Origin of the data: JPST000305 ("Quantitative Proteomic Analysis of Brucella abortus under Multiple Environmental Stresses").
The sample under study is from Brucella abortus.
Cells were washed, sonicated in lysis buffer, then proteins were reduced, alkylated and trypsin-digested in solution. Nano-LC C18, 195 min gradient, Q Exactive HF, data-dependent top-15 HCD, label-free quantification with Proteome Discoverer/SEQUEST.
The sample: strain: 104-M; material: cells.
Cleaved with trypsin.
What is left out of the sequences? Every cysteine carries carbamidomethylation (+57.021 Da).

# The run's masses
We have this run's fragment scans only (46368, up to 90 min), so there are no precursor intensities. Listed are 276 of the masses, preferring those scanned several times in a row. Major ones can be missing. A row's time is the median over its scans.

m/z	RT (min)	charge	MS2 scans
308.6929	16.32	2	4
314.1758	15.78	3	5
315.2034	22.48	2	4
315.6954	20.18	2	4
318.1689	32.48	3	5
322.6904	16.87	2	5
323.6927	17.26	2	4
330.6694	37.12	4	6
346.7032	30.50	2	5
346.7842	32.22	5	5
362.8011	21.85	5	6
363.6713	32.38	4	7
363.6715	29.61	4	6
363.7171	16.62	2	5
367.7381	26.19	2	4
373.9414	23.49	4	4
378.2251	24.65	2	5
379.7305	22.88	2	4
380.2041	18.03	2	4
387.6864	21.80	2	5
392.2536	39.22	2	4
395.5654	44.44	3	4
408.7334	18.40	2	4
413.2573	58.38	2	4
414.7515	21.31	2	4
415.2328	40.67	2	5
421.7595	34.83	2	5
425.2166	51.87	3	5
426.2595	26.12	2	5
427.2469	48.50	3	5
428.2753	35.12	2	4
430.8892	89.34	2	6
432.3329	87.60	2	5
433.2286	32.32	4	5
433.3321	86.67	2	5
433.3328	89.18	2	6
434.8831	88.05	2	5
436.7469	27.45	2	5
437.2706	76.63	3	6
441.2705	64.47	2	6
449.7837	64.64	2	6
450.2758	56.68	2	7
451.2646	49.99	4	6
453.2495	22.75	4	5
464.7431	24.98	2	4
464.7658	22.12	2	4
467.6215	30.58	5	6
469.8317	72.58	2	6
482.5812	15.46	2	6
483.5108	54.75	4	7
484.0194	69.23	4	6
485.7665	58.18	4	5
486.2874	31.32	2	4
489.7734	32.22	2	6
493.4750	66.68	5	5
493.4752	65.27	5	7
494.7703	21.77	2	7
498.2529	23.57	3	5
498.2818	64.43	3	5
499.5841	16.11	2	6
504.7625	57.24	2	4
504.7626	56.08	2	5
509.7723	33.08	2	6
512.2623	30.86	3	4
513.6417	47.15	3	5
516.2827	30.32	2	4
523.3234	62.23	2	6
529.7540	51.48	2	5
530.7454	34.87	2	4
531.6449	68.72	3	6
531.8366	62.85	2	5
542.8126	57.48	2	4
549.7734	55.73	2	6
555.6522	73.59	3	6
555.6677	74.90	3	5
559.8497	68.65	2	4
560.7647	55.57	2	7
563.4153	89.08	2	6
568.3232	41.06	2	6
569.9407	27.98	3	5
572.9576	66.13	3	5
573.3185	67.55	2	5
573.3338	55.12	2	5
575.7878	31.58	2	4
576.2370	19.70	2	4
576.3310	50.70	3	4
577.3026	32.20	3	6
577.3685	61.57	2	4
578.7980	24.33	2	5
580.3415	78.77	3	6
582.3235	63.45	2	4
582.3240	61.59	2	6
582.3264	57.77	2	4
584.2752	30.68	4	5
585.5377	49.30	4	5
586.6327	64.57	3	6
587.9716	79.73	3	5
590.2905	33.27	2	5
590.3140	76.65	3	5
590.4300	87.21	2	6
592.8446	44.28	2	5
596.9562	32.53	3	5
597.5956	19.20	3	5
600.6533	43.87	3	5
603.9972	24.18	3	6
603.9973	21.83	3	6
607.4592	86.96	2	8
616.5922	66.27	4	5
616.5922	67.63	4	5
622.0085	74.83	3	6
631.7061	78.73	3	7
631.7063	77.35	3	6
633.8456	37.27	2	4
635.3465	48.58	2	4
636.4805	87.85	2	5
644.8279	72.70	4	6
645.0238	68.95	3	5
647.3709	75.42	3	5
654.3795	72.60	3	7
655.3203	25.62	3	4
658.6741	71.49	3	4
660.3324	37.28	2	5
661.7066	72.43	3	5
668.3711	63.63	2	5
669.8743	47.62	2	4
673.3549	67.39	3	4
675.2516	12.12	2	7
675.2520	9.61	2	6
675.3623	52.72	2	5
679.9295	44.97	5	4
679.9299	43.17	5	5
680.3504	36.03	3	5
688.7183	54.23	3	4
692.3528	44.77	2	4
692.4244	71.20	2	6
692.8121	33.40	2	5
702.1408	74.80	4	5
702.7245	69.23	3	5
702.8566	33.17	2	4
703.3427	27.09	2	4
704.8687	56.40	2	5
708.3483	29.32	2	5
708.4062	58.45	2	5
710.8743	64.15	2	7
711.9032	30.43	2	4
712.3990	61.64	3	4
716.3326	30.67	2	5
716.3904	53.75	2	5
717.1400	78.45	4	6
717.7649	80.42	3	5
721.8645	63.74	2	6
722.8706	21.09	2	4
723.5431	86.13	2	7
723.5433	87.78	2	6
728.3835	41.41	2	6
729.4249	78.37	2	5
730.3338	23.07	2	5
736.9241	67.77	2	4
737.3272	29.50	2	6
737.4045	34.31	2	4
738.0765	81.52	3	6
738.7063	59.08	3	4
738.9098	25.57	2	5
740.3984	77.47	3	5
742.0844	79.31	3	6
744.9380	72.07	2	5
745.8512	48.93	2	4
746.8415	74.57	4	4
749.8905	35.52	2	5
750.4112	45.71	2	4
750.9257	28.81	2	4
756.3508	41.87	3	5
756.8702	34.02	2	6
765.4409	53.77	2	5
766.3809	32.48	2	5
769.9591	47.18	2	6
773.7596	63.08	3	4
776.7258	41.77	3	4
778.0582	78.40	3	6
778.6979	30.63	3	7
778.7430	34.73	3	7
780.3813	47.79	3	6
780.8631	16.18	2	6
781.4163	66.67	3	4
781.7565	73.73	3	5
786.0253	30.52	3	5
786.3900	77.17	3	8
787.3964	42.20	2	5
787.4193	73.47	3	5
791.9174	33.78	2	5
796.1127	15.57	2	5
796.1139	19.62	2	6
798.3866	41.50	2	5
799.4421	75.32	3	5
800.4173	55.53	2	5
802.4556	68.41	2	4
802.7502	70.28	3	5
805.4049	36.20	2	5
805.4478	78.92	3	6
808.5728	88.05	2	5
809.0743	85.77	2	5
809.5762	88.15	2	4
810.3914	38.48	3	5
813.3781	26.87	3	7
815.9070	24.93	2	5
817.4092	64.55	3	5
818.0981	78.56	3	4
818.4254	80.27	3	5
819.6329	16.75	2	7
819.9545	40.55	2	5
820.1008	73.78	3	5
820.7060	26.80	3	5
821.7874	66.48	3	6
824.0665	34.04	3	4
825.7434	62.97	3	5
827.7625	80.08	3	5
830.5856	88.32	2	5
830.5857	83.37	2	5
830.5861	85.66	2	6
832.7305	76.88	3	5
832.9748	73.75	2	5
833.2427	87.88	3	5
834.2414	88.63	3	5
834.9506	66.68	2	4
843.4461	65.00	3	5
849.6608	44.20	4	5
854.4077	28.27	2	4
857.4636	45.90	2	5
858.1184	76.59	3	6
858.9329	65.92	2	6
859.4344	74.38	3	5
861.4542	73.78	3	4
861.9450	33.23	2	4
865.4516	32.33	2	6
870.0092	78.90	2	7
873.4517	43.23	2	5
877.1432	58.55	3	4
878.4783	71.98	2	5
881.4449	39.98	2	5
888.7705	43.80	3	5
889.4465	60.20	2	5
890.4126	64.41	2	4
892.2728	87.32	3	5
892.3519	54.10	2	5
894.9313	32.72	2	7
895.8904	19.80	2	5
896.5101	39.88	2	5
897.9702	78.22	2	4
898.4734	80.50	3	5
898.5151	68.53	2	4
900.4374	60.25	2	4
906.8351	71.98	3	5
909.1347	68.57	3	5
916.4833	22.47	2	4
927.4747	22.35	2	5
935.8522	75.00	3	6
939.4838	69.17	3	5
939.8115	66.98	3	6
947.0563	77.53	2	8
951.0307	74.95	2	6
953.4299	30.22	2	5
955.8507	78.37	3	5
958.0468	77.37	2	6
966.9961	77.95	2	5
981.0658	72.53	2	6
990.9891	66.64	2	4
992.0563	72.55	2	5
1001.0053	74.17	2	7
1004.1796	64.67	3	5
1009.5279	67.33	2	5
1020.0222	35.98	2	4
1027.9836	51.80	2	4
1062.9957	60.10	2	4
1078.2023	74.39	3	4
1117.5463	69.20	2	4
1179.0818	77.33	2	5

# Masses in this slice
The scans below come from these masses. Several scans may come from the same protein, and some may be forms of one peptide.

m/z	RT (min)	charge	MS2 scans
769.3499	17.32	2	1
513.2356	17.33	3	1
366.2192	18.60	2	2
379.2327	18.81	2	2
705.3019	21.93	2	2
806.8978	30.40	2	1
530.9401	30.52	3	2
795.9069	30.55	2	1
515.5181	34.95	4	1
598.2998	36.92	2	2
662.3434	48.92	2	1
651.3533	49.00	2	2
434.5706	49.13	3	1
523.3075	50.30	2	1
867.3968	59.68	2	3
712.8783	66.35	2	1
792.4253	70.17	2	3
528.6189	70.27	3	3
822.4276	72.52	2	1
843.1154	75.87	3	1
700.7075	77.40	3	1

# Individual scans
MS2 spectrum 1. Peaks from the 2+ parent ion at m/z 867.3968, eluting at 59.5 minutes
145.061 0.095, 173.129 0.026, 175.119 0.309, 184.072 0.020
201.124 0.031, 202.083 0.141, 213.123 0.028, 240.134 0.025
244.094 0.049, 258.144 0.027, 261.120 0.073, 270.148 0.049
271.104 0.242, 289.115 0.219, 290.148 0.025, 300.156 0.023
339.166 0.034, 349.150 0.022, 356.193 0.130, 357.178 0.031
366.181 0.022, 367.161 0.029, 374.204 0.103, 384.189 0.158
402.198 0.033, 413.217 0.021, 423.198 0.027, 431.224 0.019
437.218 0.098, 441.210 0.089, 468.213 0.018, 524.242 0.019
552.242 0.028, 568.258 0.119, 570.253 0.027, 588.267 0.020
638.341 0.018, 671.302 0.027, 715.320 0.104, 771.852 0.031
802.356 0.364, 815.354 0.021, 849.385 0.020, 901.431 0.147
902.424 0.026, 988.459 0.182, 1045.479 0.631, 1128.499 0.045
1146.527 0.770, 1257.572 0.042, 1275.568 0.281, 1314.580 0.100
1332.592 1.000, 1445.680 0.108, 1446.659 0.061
Assignment: SGGSLGETGSVSFMFDR (prob. 0.99)
Annotation:
b2 145.061
int. SL-CO 173.129
y1 175.119
b3-H2O 184.072
int. SL 201.124
b3 202.083
int. GSL-H2O 240.134
int. GSL 258.144
a4 261.120
b4-H2O 271.104
b4 289.115
y2 290.148
int. LGE 300.156
a5 374.204
b5-H2O 384.189
b5 402.198
y3 437.218
b6-H2O 441.210
y4 568.258
b7-H2O 570.253
b7 588.267
b8-H2O 671.302
y5 715.320
y6 802.356
b10-H2O 815.354
y7 901.431
y8 988.459
y9 1045.479
y10 1146.527
y11-H2O 1257.572
y11 1275.568
y12-H2O 1314.580
y12 1332.592
y13 1445.680

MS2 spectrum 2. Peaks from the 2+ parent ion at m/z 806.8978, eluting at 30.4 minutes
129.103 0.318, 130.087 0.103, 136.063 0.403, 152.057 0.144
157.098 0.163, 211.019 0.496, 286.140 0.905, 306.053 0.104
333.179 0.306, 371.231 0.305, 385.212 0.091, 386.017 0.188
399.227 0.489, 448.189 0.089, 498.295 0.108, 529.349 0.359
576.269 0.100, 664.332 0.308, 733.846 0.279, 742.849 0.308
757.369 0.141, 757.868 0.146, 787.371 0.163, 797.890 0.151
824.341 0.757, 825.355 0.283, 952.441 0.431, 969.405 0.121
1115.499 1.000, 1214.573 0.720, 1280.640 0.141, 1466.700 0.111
Assignment: VGEIVYKPEAGDADK with a sodium ion in place of a proton (+21.982 Da) (unlocalised) (prob. 0.90)
Annotation:
a2 129.103
y1-NH3 130.087
b2 157.098
b3 286.140
y3 333.179
a4 371.231
b4 399.227
b5 498.295
y6 576.269
y12++ 664.332
b14++ 733.846
y14++ 757.369
y14++ M+1 757.868
prec-H2O++ 797.890
y8 824.341
y9 952.441
y10 1115.499
y11 1214.573
b12 1280.640
b14 1466.700

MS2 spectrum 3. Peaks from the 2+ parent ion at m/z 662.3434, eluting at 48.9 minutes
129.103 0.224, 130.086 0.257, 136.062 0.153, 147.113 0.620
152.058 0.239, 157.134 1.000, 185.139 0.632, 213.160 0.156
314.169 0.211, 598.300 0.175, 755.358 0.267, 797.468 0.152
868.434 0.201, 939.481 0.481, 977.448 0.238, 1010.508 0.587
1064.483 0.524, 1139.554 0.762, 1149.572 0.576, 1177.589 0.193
Assignment: ALEAALGEAESIK with a sodium ion in place of a proton (+21.982 Da); the site is not settled (prob. 0.90)
Annotation:
y1-H2O 129.103
y1-NH3 130.086
y1 147.113
a2 157.134
b3 314.169
y7 755.358
y8 868.434
y9 939.481
b10 977.448
y10 1010.508
b11 1064.483
y11 1139.554
a12 1149.572
b12 1177.589

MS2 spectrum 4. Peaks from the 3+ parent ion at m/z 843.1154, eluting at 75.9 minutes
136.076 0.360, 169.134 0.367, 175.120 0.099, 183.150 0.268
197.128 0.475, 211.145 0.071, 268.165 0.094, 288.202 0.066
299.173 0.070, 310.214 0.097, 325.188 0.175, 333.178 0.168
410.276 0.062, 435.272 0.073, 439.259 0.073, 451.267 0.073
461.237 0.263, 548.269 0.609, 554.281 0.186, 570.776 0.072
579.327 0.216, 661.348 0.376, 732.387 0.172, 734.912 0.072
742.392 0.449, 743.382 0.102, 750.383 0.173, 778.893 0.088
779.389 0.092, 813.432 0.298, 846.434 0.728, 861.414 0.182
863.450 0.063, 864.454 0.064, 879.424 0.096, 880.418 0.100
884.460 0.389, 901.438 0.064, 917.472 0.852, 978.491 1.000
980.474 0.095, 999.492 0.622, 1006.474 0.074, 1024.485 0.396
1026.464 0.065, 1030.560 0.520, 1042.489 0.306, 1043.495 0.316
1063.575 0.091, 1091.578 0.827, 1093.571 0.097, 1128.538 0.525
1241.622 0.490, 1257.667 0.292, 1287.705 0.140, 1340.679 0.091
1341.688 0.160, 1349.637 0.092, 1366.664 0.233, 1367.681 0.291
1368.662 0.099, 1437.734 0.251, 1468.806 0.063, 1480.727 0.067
Assignment: no confident match
Part of the spectrum fits: LLAHADELDIPVIEDAAYQYLR (3+), giving y1 175.120, y2 288.202, b4 435.272, y3 451.267, y4 579.327, y5 742.392, b7 750.383, y7 884.460, b9 978.491, y8 999.492, b10 1091.578, y9 1128.538, y10 1241.622, y11 1340.679, y12 1437.734

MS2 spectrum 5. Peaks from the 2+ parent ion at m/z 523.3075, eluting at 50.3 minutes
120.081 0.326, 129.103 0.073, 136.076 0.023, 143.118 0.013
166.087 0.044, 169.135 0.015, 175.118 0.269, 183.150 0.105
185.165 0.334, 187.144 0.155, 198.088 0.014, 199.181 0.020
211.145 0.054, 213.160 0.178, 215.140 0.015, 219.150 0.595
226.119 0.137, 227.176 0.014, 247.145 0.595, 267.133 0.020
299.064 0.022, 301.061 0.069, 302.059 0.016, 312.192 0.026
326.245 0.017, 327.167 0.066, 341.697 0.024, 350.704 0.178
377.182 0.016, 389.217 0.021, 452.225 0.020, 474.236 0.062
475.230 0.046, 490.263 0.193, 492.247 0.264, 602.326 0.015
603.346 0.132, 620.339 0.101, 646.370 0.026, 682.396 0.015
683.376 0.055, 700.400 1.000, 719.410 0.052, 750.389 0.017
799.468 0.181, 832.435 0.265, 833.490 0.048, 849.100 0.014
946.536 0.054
Assignment: VFVPLTVDR (prob. 0.99)
Annotation:
F immonium 120.081
y1 175.118
int. PL-CO 183.150
int. LT-CO 187.144
int. PL 211.145
int. LT 215.140
a2 219.150
b2 247.145
int. PLT 312.192
y6-H2O++ 341.697
y6++ 350.704
y3 389.217
y4 490.263
y5 603.346
y6-NH3 683.376
y6 700.400
y7 799.468
y8 946.536

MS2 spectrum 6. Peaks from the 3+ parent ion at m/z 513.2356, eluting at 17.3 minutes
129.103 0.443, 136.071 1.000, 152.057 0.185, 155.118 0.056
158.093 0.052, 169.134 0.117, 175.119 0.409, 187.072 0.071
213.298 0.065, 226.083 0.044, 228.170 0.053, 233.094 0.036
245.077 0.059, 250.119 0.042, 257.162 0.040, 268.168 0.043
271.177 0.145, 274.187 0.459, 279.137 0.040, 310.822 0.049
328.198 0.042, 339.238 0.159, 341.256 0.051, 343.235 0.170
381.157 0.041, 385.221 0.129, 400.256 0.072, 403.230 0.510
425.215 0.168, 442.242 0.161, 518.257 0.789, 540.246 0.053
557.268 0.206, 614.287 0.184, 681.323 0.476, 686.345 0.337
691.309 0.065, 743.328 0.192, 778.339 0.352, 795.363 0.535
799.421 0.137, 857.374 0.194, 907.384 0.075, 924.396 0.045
Assignment: KAAGNDGENYDEVR (prob. 0.99)
Annotation:
y1-NH3 158.093
y1 175.119
int. GE 187.072
int. DE 245.077
y2-NH3 257.162
b3 271.177
y2 274.187
b6++ 279.137
b4 328.198
y3-H2O 385.221
y3 403.230
b5-NH3 425.215
b5 442.242
y4 518.257
b6-NH3 540.246
b6 557.268
b7 614.287
y5 681.323
b8 743.328
y6-NH3 778.339
y6 795.363
b9 857.374
y7-NH3 907.384

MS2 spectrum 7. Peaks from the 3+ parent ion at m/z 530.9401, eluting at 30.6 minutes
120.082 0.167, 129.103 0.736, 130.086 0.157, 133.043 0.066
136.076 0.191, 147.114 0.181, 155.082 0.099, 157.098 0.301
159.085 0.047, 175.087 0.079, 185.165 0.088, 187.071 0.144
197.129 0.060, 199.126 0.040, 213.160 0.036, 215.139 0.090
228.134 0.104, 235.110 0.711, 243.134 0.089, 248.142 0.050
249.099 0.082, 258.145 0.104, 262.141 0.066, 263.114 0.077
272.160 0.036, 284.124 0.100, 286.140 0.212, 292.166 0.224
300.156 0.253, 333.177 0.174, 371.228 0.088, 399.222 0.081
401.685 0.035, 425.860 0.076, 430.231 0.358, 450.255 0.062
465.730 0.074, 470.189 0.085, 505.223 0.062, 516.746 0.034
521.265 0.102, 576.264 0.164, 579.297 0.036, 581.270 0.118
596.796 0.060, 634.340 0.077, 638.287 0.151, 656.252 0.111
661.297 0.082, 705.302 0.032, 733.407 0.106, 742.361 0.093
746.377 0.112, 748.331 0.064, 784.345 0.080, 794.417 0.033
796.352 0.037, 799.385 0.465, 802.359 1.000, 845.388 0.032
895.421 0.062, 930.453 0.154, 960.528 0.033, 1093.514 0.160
Compared with scan 2, the neutral mass is about 21.98 Da lighter. Shared peaks include that scan's b2, b3, b4, y3 and y6. Moved by the same mass, divided by the ion's charge: scan 2's y8 to 802.359, y9 to 930.453, y10 to 1093.514, y14++ to 746.377.
Assignment: VGEIVYKPEAGDADK (prob. 0.99)
Annotation:
a2 129.103
y1-NH3 130.086
Y immonium 136.076
y1 147.114
b2 157.098
int. IV-CO 185.165
int. GE 187.071
int. IV 213.160
int. EI-CO 215.139
int. EI 243.134
a3 258.145
y2 262.141
b3 286.140
int. YK 292.166
int. GEI 300.156
y3 333.177
a4 371.228
b4 399.222
y8++ 401.685
y9++ 465.730
int. PEAGD 470.189
y5 505.223
y6 576.264
y11++ 596.796
y7 705.302
y14++ 746.377
y8-H2O 784.345
y8 802.359
y9 930.453
y10 1093.514

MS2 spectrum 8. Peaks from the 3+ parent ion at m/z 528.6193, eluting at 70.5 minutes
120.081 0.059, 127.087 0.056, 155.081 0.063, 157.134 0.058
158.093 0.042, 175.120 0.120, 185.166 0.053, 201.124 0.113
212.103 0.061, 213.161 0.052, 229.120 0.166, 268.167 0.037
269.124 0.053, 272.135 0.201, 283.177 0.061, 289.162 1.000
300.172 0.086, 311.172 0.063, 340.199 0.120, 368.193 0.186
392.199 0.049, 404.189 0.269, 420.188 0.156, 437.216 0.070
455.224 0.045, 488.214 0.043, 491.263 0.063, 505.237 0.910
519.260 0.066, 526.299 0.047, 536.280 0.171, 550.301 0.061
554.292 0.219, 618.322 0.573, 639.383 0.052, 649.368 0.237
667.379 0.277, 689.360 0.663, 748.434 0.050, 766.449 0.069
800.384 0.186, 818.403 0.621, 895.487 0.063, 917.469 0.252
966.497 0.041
Assignment: GPGGVSVIVEALTDNR (prob. 0.99)
Annotation:
a2 127.087
b2 155.081
y1-NH3 158.093
y1 175.120
int. VI-CO 185.166
int. VE-CO 201.124
b3 212.103
int. VI 213.161
int. VE 229.120
b4 269.124
y2-NH3 272.135
y2 289.162
int. PGGV 311.172
a5 340.199
b5 368.193
y3 404.189
b6-H2O 437.216
b6 455.224
y4-NH3 488.214
y4 505.237
a7 526.299
b7-H2O 536.280
b7 554.292
y5 618.322
a8 639.383
b8-H2O 649.368
b8 667.379
y6 689.360
b9-H2O 748.434
b9 766.449
y7-H2O 800.384
y7 818.403
b10 895.487
y8 917.469

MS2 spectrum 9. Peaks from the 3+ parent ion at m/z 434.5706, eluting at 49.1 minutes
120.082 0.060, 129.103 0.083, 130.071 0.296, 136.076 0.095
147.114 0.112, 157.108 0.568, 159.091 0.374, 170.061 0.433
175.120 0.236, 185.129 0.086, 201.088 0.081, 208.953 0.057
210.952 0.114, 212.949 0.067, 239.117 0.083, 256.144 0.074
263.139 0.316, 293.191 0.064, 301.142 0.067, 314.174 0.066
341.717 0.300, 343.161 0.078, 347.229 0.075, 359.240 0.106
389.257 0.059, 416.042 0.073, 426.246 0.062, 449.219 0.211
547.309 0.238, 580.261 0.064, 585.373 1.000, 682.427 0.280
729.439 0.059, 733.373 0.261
Compared with scan 3, this peptide measures about 21.98 Da lighter. The peaks in common include that scan's b3 and y1. Moved by the same mass: that scan's y7 to 733.373.
Assignment: ALEAALGEAESIK (prob. 0.90)
Annotation:
y1-H2O 129.103
y1 147.114
b2 185.129
b3 314.174
y3 347.229
y5 547.309
y7 733.373

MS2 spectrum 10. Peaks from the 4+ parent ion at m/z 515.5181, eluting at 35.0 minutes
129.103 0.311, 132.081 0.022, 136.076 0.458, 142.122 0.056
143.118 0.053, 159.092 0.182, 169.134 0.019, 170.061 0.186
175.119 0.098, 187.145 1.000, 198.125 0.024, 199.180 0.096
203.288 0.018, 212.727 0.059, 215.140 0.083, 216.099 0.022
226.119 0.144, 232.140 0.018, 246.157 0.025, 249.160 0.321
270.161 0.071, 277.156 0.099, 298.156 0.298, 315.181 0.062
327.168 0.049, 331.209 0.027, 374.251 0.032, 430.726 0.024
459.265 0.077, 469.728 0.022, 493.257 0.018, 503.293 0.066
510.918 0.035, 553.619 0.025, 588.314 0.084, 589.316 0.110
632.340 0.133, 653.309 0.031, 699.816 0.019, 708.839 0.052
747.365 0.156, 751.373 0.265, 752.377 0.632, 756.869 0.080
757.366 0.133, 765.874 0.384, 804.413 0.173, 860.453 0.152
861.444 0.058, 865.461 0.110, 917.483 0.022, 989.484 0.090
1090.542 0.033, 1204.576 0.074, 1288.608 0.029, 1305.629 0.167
Assignment: TIWKPQTNTELDEEKAR (prob. 0.99)
Annotation:
W immonium 159.092
y1 175.119
a2 187.145
int. PQ-CO 198.125
b2 215.140
int. TN 216.099
int. PQ 226.119
y2 246.157
int. WK 315.181
int. PQT 327.168
y3 374.251
y7++ 430.726
y4 503.293
y13+++ 510.918
y14+++ 553.619
y5 632.340
y11++ 653.309
y12-NH3++ 708.839
y6 747.365
y13-H2O++ 756.869
y13-NH3++ 757.366
y13++ 765.874
y7 860.453
y8 989.484
y9 1090.542
y10 1204.576
y11-NH3 1288.608
y11 1305.629

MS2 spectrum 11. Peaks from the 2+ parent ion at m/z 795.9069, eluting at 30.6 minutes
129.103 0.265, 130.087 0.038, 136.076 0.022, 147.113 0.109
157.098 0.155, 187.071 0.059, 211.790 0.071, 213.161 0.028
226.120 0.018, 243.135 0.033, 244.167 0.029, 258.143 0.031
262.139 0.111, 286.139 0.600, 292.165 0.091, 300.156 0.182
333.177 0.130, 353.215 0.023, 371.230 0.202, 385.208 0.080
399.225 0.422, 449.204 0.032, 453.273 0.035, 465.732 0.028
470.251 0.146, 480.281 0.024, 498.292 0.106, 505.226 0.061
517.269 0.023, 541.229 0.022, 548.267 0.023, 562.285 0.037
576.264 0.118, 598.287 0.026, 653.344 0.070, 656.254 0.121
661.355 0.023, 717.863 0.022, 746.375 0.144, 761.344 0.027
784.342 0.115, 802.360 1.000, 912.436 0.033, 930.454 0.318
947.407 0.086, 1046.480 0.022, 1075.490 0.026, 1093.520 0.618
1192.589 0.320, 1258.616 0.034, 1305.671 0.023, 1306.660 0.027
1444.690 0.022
The same neutral mass as scan 7, at another charge and at about the same time. The peaks in common include that scan's y3, y5, y6, y8, y9, y9++, y10 and y14++.
Assignment: VGEIVYKPEAGDADK (prob. 0.99)
Annotation:
a2 129.103
y1-NH3 130.087
Y immonium 136.076
y1 147.113
b2 157.098
int. GE 187.071
int. IV 213.161
int. EI 243.135
a3 258.143
y2 262.139
b3 286.139
int. YK 292.165
int. GEI 300.156
y3 333.177
a4 371.230
b4 399.225
y9++ 465.732
b5-H2O 480.281
b5 498.292
y5 505.226
int. PEAGDA 541.229
y6 576.264
y12++ 653.344
b6 661.355
y13++ 717.863
y14++ 746.375
y8-H2O 784.342
y8 802.360
y9-H2O 912.436
y9 930.454
y10 1093.520
y11 1192.589
y12 1305.671
b14 1444.690

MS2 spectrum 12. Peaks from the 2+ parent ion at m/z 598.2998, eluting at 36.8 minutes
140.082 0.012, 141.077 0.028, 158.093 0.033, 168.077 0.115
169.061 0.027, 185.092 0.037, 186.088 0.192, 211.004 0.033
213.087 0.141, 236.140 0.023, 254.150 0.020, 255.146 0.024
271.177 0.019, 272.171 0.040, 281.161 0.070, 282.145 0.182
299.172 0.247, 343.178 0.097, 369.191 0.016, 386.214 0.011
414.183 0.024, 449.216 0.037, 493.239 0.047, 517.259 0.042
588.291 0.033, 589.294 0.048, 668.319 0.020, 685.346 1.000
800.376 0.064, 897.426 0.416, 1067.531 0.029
Assignment: QGLPDPAMNPR (prob. 0.99)
Annotation:
a2 158.093
b2-H2O 168.077
b2-NH3 169.061
int. PD-CO 185.092
b2 186.088
int. PD 213.087
y2-NH3 255.146
a3 271.177
y2 272.171
b3-H2O 281.161
b3-NH3 282.145
b3 299.172
y6++ 343.178
y3-NH3 369.191
y3 386.214
int. PAMN 414.183
y8++ 449.216
b5-H2O 493.239
y4 517.259
y5 588.291
prec-H2O++ 589.294
y6-NH3 668.319
y6 685.346
y7 800.376
y8 897.426
y10 1067.531

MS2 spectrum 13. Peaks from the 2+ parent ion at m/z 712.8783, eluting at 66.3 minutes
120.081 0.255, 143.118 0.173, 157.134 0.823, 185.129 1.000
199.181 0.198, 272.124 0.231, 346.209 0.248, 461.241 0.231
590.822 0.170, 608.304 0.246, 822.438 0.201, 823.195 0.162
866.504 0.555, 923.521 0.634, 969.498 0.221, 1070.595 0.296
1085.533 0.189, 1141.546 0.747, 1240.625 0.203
Assignment: IAVGDFTLFDAQK (prob. 0.99)
Annotation:
F immonium 120.081
a2 157.134
b2 185.129
int. VGD 272.124
y3 346.209
y4 461.241
y5 608.304
y7 822.438
y8 969.498
y10 1141.546
y11 1240.625

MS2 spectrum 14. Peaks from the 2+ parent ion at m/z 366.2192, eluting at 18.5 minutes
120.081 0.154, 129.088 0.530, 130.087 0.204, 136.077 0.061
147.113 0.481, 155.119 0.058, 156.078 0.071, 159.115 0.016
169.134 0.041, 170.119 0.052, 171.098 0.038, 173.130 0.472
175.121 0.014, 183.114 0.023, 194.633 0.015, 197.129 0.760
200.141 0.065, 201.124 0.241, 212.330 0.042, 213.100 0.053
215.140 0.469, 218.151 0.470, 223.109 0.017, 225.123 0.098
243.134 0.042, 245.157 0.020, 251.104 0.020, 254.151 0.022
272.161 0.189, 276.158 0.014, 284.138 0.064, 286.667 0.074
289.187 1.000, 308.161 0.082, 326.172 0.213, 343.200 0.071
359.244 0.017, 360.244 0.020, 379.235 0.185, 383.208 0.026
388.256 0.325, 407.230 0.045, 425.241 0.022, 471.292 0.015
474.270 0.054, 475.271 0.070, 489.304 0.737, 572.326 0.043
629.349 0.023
Assignment: EITVAAK (prob. 0.98)
Annotation:
y1-NH3 130.087
y1 147.113
y4++ 194.633
y2-H2O 200.141
y2-NH3 201.124
a2 215.140
y2 218.151
b2-H2O 225.123
b2 243.134
y5++ 245.157
y3-NH3 272.161
y3 289.187
b3-H2O 326.172
int. TVAA 343.200
y4 388.256
b4-H2O 425.241
y5-H2O 471.292
y5 489.304

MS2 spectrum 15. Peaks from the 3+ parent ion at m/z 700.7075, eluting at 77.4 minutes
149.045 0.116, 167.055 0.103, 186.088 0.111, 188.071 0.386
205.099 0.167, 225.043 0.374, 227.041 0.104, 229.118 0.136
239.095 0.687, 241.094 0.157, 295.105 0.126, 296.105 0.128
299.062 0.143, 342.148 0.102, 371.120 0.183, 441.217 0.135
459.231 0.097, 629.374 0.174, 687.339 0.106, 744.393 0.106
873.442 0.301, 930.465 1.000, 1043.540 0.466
Assignment: EVMVIDLASVIGEDGNAIVR (prob. 0.90)
Annotation:
int. NA 186.088
b2 229.118
b3-H2O 342.148
b4-H2O 441.217
b4 459.231
y6 629.374
b6 687.339
y8 873.442
y9 930.465
y10 1043.540

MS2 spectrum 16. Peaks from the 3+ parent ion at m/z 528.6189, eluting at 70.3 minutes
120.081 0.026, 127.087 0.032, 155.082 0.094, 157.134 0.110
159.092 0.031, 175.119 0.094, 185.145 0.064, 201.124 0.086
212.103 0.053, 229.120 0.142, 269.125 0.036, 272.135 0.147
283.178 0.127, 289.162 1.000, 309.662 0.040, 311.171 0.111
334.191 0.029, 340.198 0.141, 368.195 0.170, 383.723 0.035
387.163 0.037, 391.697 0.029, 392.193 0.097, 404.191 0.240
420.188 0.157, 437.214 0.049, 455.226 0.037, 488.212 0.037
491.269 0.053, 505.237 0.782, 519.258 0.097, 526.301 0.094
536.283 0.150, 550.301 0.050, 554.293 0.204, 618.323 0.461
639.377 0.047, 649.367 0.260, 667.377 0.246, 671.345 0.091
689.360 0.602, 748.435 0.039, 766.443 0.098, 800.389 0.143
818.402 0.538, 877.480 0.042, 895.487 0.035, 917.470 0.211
Same precursor as scan 8 and at about the same time. Shared peaks include that scan's y1, y2, y3, y4, y5, y6, y7 and y8.
Assignment: GPGGVSVIVEALTDNR (prob. 0.99)
Annotation:
a2 127.087
b2 155.082
y1 175.119
int. VE-CO 201.124
b3 212.103
int. VE 229.120
b4 269.125
y2-NH3 272.135
y2 289.162
y5++ 309.662
int. PGGV 311.171
a5 340.198
b5 368.195
y3-NH3 387.163
y3 404.191
b6-H2O 437.214
b6 455.226
y4-NH3 488.212
y4 505.237
a7 526.301
b7-H2O 536.283
b7 554.293
y5 618.323
b8-H2O 649.367
b8 667.377
y6-H2O 671.345
y6 689.360
b9-H2O 748.435
b9 766.443
y7-H2O 800.389
y7 818.402
b10-H2O 877.480
b10 895.487
y8 917.470

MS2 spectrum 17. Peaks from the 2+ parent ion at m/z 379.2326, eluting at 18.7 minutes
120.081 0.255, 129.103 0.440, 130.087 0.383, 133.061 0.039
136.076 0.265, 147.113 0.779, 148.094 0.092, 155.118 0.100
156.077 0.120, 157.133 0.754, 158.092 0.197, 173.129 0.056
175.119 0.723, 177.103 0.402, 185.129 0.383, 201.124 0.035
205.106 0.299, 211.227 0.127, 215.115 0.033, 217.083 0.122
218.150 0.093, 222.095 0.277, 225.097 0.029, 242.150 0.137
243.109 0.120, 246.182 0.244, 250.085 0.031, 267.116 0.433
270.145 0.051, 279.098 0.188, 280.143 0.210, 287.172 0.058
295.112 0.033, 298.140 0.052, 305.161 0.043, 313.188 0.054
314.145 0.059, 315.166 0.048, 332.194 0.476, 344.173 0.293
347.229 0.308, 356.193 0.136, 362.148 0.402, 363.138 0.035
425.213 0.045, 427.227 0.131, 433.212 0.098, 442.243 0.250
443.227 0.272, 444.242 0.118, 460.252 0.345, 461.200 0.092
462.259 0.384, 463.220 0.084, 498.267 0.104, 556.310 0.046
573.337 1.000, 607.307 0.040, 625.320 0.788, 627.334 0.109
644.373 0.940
Assignment: LAIQNAK (prob. 0.99)
Annotation:
y1-H2O 129.103
y1-NH3 130.087
y1 147.113
a2 157.133
b2 185.129
y2-NH3 201.124
int. QN-CO 215.115
y2 218.150
int. IQ 242.150
int. QN 243.109
y5++ 287.172
int. AIQ 313.188
int. QNA 314.145
y3-NH3 315.166
y3 332.194
int. IQN 356.193
int. AIQN 427.227
y4-H2O 442.243
y4-NH3 443.227
y4 460.252
y5-NH3 556.310
y5 573.337
y6 644.373

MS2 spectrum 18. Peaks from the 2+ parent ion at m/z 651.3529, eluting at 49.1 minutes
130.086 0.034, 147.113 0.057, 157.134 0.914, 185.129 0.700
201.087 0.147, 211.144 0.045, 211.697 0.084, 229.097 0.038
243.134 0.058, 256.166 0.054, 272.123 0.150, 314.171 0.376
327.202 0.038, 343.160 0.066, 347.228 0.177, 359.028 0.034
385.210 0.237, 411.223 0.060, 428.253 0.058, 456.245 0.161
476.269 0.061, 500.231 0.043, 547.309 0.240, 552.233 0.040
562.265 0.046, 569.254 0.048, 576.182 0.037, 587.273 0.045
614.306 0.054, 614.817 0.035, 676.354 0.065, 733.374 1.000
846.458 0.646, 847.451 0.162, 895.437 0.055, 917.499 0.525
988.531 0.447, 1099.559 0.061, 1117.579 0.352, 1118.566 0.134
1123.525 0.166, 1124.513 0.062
Same neutral mass as scan 9, in a different charge state and at about the same time. Shared peaks include scan 9's b2, b3, y1, y3, y5 and y7.
Assignment: ALEAALGEAESIK (prob. 0.99)
Annotation:
y1-NH3 130.086
y1 147.113
a2 157.134
b2 185.129
int. EA 201.087
int. LE 243.134
int. AAL 256.166
int. EAA 272.123
b3 314.171
y3 347.228
b4 385.210
a5 428.253
b5 456.245
y4 476.269
y5 547.309
y6 676.354
y7 733.374
y8 846.458
y9 917.499
y10 988.531
y11-H2O 1099.559
y11 1117.579

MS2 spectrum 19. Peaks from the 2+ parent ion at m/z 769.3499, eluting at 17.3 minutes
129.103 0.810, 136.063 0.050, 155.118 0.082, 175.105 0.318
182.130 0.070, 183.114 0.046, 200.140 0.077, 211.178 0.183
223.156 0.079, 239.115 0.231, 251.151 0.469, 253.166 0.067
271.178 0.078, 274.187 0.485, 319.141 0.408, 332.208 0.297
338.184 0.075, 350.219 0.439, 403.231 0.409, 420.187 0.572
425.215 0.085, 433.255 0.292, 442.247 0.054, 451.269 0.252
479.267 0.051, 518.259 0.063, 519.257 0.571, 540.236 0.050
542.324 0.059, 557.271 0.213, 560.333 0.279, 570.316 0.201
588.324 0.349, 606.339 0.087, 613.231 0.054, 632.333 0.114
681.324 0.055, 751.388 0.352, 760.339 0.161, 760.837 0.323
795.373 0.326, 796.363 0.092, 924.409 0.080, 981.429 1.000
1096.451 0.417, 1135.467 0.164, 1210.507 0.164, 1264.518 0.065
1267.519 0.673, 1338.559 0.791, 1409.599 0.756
Same neutral mass as scan 6, at another charge and at about the same time. The peaks in common include that scan's b3, b5, b6, y2, y3, y4, y5 and y6.
Assignment: KAAGNDGENYDEVR (prob. 0.99)
Annotation:
b2-H2O 182.130
b2-NH3 183.114
b2 200.140
b3-H2O 253.166
b3 271.178
y2 274.187
y3 403.231
b9-H2O++ 420.187
b5-NH3 425.215
b5 442.247
y4 518.259
b6-NH3 540.236
b6 557.271
y5 681.324
prec-H2O++ 760.339
prec-NH3++ 760.837
y6 795.373
y7 924.409
y8 981.429
y9 1096.451
b11 1135.467
y10 1210.507
b12 1264.518
y11 1267.519
y12 1338.559
y13 1409.599

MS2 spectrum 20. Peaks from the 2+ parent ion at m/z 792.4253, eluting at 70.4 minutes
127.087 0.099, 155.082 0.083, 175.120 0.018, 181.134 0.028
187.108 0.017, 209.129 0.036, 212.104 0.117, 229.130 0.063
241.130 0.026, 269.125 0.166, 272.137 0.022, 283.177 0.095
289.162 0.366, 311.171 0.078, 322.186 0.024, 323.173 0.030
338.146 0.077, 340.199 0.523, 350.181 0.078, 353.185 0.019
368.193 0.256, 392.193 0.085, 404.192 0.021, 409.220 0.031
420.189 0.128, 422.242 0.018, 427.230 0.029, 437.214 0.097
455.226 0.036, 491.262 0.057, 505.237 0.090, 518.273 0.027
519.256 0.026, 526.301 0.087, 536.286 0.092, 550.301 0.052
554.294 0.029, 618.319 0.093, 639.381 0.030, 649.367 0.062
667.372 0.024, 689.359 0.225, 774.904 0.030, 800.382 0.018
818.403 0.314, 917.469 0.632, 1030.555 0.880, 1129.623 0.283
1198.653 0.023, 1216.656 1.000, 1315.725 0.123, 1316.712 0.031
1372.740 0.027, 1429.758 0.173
The same neutral mass as scan 8, at another charge and at about the same time. Recurring here: that scan's y1, y2, y3, y4, y5, y6, y7 and y8.
Assignment: GPGGVSVIVEALTDNR (prob. 0.99)
Annotation:
a2 127.087
b2 155.082
y1 175.120
int. VS 187.108
b3 212.104
a4 241.130
b4 269.125
y2-NH3 272.137
y2 289.162
int. PGGV 311.171
a5 340.199
b5-H2O 350.181
b5 368.193
y3 404.192
a6 427.230
b6-H2O 437.214
b6 455.226
y4 505.237
a7 526.301
b7-H2O 536.286
b7 554.294
y5 618.319
a8 639.381
b8-H2O 649.367
b8 667.372
y6 689.359
y7 818.403
y8 917.469
y9 1030.555
y10 1129.623
y11-H2O 1198.653
y11 1216.656
y12 1315.725
y13 1372.740
y14 1429.758

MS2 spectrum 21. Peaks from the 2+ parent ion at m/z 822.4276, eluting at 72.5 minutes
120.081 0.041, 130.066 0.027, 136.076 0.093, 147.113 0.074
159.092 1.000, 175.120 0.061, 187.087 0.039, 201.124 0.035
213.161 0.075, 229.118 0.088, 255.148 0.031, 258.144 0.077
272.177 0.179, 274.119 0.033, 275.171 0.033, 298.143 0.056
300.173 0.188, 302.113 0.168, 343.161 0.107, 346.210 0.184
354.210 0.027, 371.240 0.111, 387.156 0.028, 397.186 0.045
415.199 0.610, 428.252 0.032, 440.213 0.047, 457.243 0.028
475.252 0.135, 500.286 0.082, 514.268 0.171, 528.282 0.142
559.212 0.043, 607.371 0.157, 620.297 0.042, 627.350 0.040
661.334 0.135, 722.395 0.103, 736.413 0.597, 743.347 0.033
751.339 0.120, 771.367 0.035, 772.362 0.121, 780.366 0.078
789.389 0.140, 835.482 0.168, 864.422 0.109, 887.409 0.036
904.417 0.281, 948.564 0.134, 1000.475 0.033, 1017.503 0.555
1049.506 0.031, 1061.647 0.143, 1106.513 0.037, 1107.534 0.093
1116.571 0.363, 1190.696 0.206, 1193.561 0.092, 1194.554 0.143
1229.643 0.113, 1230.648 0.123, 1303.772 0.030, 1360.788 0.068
Assignment: IDWLVLDQWEAQK (prob. 0.99)
Annotation:
y1 147.113
W immonium 159.092
a2 201.124
int. LV 213.161
b2 229.118
y2-NH3 258.144
int. WL-CO 272.177
int. DW-CO 274.119
y2 275.171
int. WL 300.173
int. DW 302.113
y3 346.210
b3-H2O 397.186
b3 415.199
y4-H2O 457.243
y4 475.252
a4 500.286
int. DWLV 514.268
b4 528.282
int. DQWE 559.212
b5 627.350
y5 661.334
y6-NH3 772.362
y6 789.389
y7 904.417
y8-NH3 1000.475
y8 1017.503
y9 1116.571
Likely co-fragmented peptide: WMSLISPAAEAISGNALMTQSER (3+), giving y1 175.120, y5 620.297, y6 751.339, y7 864.422, y9 1049.506, y11 1193.561

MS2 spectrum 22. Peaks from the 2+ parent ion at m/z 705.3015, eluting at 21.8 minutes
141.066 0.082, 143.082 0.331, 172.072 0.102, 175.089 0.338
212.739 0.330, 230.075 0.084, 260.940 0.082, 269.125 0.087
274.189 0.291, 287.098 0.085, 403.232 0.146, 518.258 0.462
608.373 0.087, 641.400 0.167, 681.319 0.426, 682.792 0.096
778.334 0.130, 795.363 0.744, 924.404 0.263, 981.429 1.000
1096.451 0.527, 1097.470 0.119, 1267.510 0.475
Relative to scan 6, the neutral mass is about 128.10 Da lighter. Shared peaks include scan 6's y2, y3, y4, y5 and y6. Shifted by that mass: that scan's b3 to 143.082 (b2 here).
Assignment: AAGNDGENYDEVR (prob. 0.99)
Annotation:
b2 143.082
int. GN 172.072
int. ND 230.075
y2 274.189
int. GND 287.098
y3 403.232
y4 518.258
y5 681.319
y6-NH3 778.334
y6 795.363
y7 924.404
y8 981.429
y9 1096.451
y11 1267.510

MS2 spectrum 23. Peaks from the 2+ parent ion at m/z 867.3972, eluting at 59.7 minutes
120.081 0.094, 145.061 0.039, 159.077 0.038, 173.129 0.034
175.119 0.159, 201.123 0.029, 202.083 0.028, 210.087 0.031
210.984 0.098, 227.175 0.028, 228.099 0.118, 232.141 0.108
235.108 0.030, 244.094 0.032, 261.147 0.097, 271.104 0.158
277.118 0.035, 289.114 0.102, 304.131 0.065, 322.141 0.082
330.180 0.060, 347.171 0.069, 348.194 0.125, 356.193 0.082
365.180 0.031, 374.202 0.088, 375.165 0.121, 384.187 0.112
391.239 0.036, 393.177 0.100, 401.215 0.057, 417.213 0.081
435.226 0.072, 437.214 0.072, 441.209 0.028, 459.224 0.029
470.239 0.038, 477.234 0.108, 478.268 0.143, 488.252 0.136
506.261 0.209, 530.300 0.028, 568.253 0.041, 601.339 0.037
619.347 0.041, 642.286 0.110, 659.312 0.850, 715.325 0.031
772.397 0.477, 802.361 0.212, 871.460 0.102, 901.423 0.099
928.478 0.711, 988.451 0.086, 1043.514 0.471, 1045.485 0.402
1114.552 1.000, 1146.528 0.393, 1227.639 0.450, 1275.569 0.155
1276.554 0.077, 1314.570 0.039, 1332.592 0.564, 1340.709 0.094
Same precursor as scan 1 and at about the same time. Recurring here: scan 1's y5, y6, y7, y8, y9, y10, y11 and y12.
Assignment: SGGSLGETGSVSFMFDR (prob. 0.99)
Annotation:
F immonium 120.081
b2 145.061
y1 175.119
b3 202.083
b4-H2O 271.104
b4 289.114
b5-H2O 384.187
y3 437.214
b6-H2O 441.209
b6 459.224
y4 568.253
y5 715.325
y6 802.361
y7 901.423
y8 988.451
y9 1045.485
y10 1146.528
y11 1275.569
y12-H2O 1314.570
y12 1332.592
Likely co-fragmented peptide: ASSFLIADGVLPSNEGR (2+), giving b2 159.077, y2 232.141, b4 393.177, b5 506.261, b6 619.347, y6 659.312, y7 772.397, y8 871.460, y10 1043.514, y11 1114.552, y12 1227.639

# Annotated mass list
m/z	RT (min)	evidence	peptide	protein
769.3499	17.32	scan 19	KAAGNDGENYDEVR	BruAb1_1702
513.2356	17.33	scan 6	KAAGNDGENYDEVR	BruAb1_1702
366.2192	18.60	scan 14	EITVAAK	BruAb1_1702
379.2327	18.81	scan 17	LAIQNAK	BruAb1_1702
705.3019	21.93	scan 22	AAGNDGENYDEVR	BruAb1_1702
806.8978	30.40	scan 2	VGEIVYKPEAGDADK with a sodium ion in place of a proton (+21.982 Da); the site is not settled	BruAb1_1702
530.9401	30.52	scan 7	VGEIVYKPEAGDADK	BruAb1_1702
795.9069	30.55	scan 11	VGEIVYKPEAGDADK	BruAb1_1702
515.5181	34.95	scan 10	TIWKPQTNTELDEEKAR	BruAb1_1702
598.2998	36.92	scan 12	QGLPDPAMNPR	BruAb1_1702
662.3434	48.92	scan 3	ALEAALGEAESIK with a sodium ion in place of a proton (+21.982 Da); the site is not settled	BruAb1_1702
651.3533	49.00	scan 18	ALEAALGEAESIK	BruAb1_1702
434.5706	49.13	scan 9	ALEAALGEAESIK	BruAb1_1702
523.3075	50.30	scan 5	VFVPLTVDR	ureE
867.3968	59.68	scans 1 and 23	SGGSLGETGSVSFMFDR	BruAb1_1702
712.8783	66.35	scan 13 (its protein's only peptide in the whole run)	IAVGDFTLFDAQK	modC (rests on one peptide)
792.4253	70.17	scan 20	GPGGVSVIVEALTDNR	BruAb1_1702
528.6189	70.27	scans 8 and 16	GPGGVSVIVEALTDNR	BruAb1_1702
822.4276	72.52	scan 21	IDWLVLDQWEAQK	ureE
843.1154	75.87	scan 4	unassigned	-
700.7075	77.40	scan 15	EVMVIDLASVIGEDGNAIVR	ureE

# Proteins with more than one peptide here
- Scans 1, 2, 3, 6, 7, 8, 9, 10, 11, 12, 14, 16, 17, 18, 19, 20, 22 and 23: 10 peptides of Probable transcriptional regulatory protein BruAb1_1702 (BruAb1_1702, Q57BG3). These scans cover residues 31-48, 51-57, 72-85, 90-105, 119-150 and 185-214 of its 248 residues.
- Scans 5, 15 and 21: 3 peptides of Urease accessory protein UreE (ureE, Q57CE7). These scans cover residues 25-37, 84-103 and 126-134 of its 192 residues.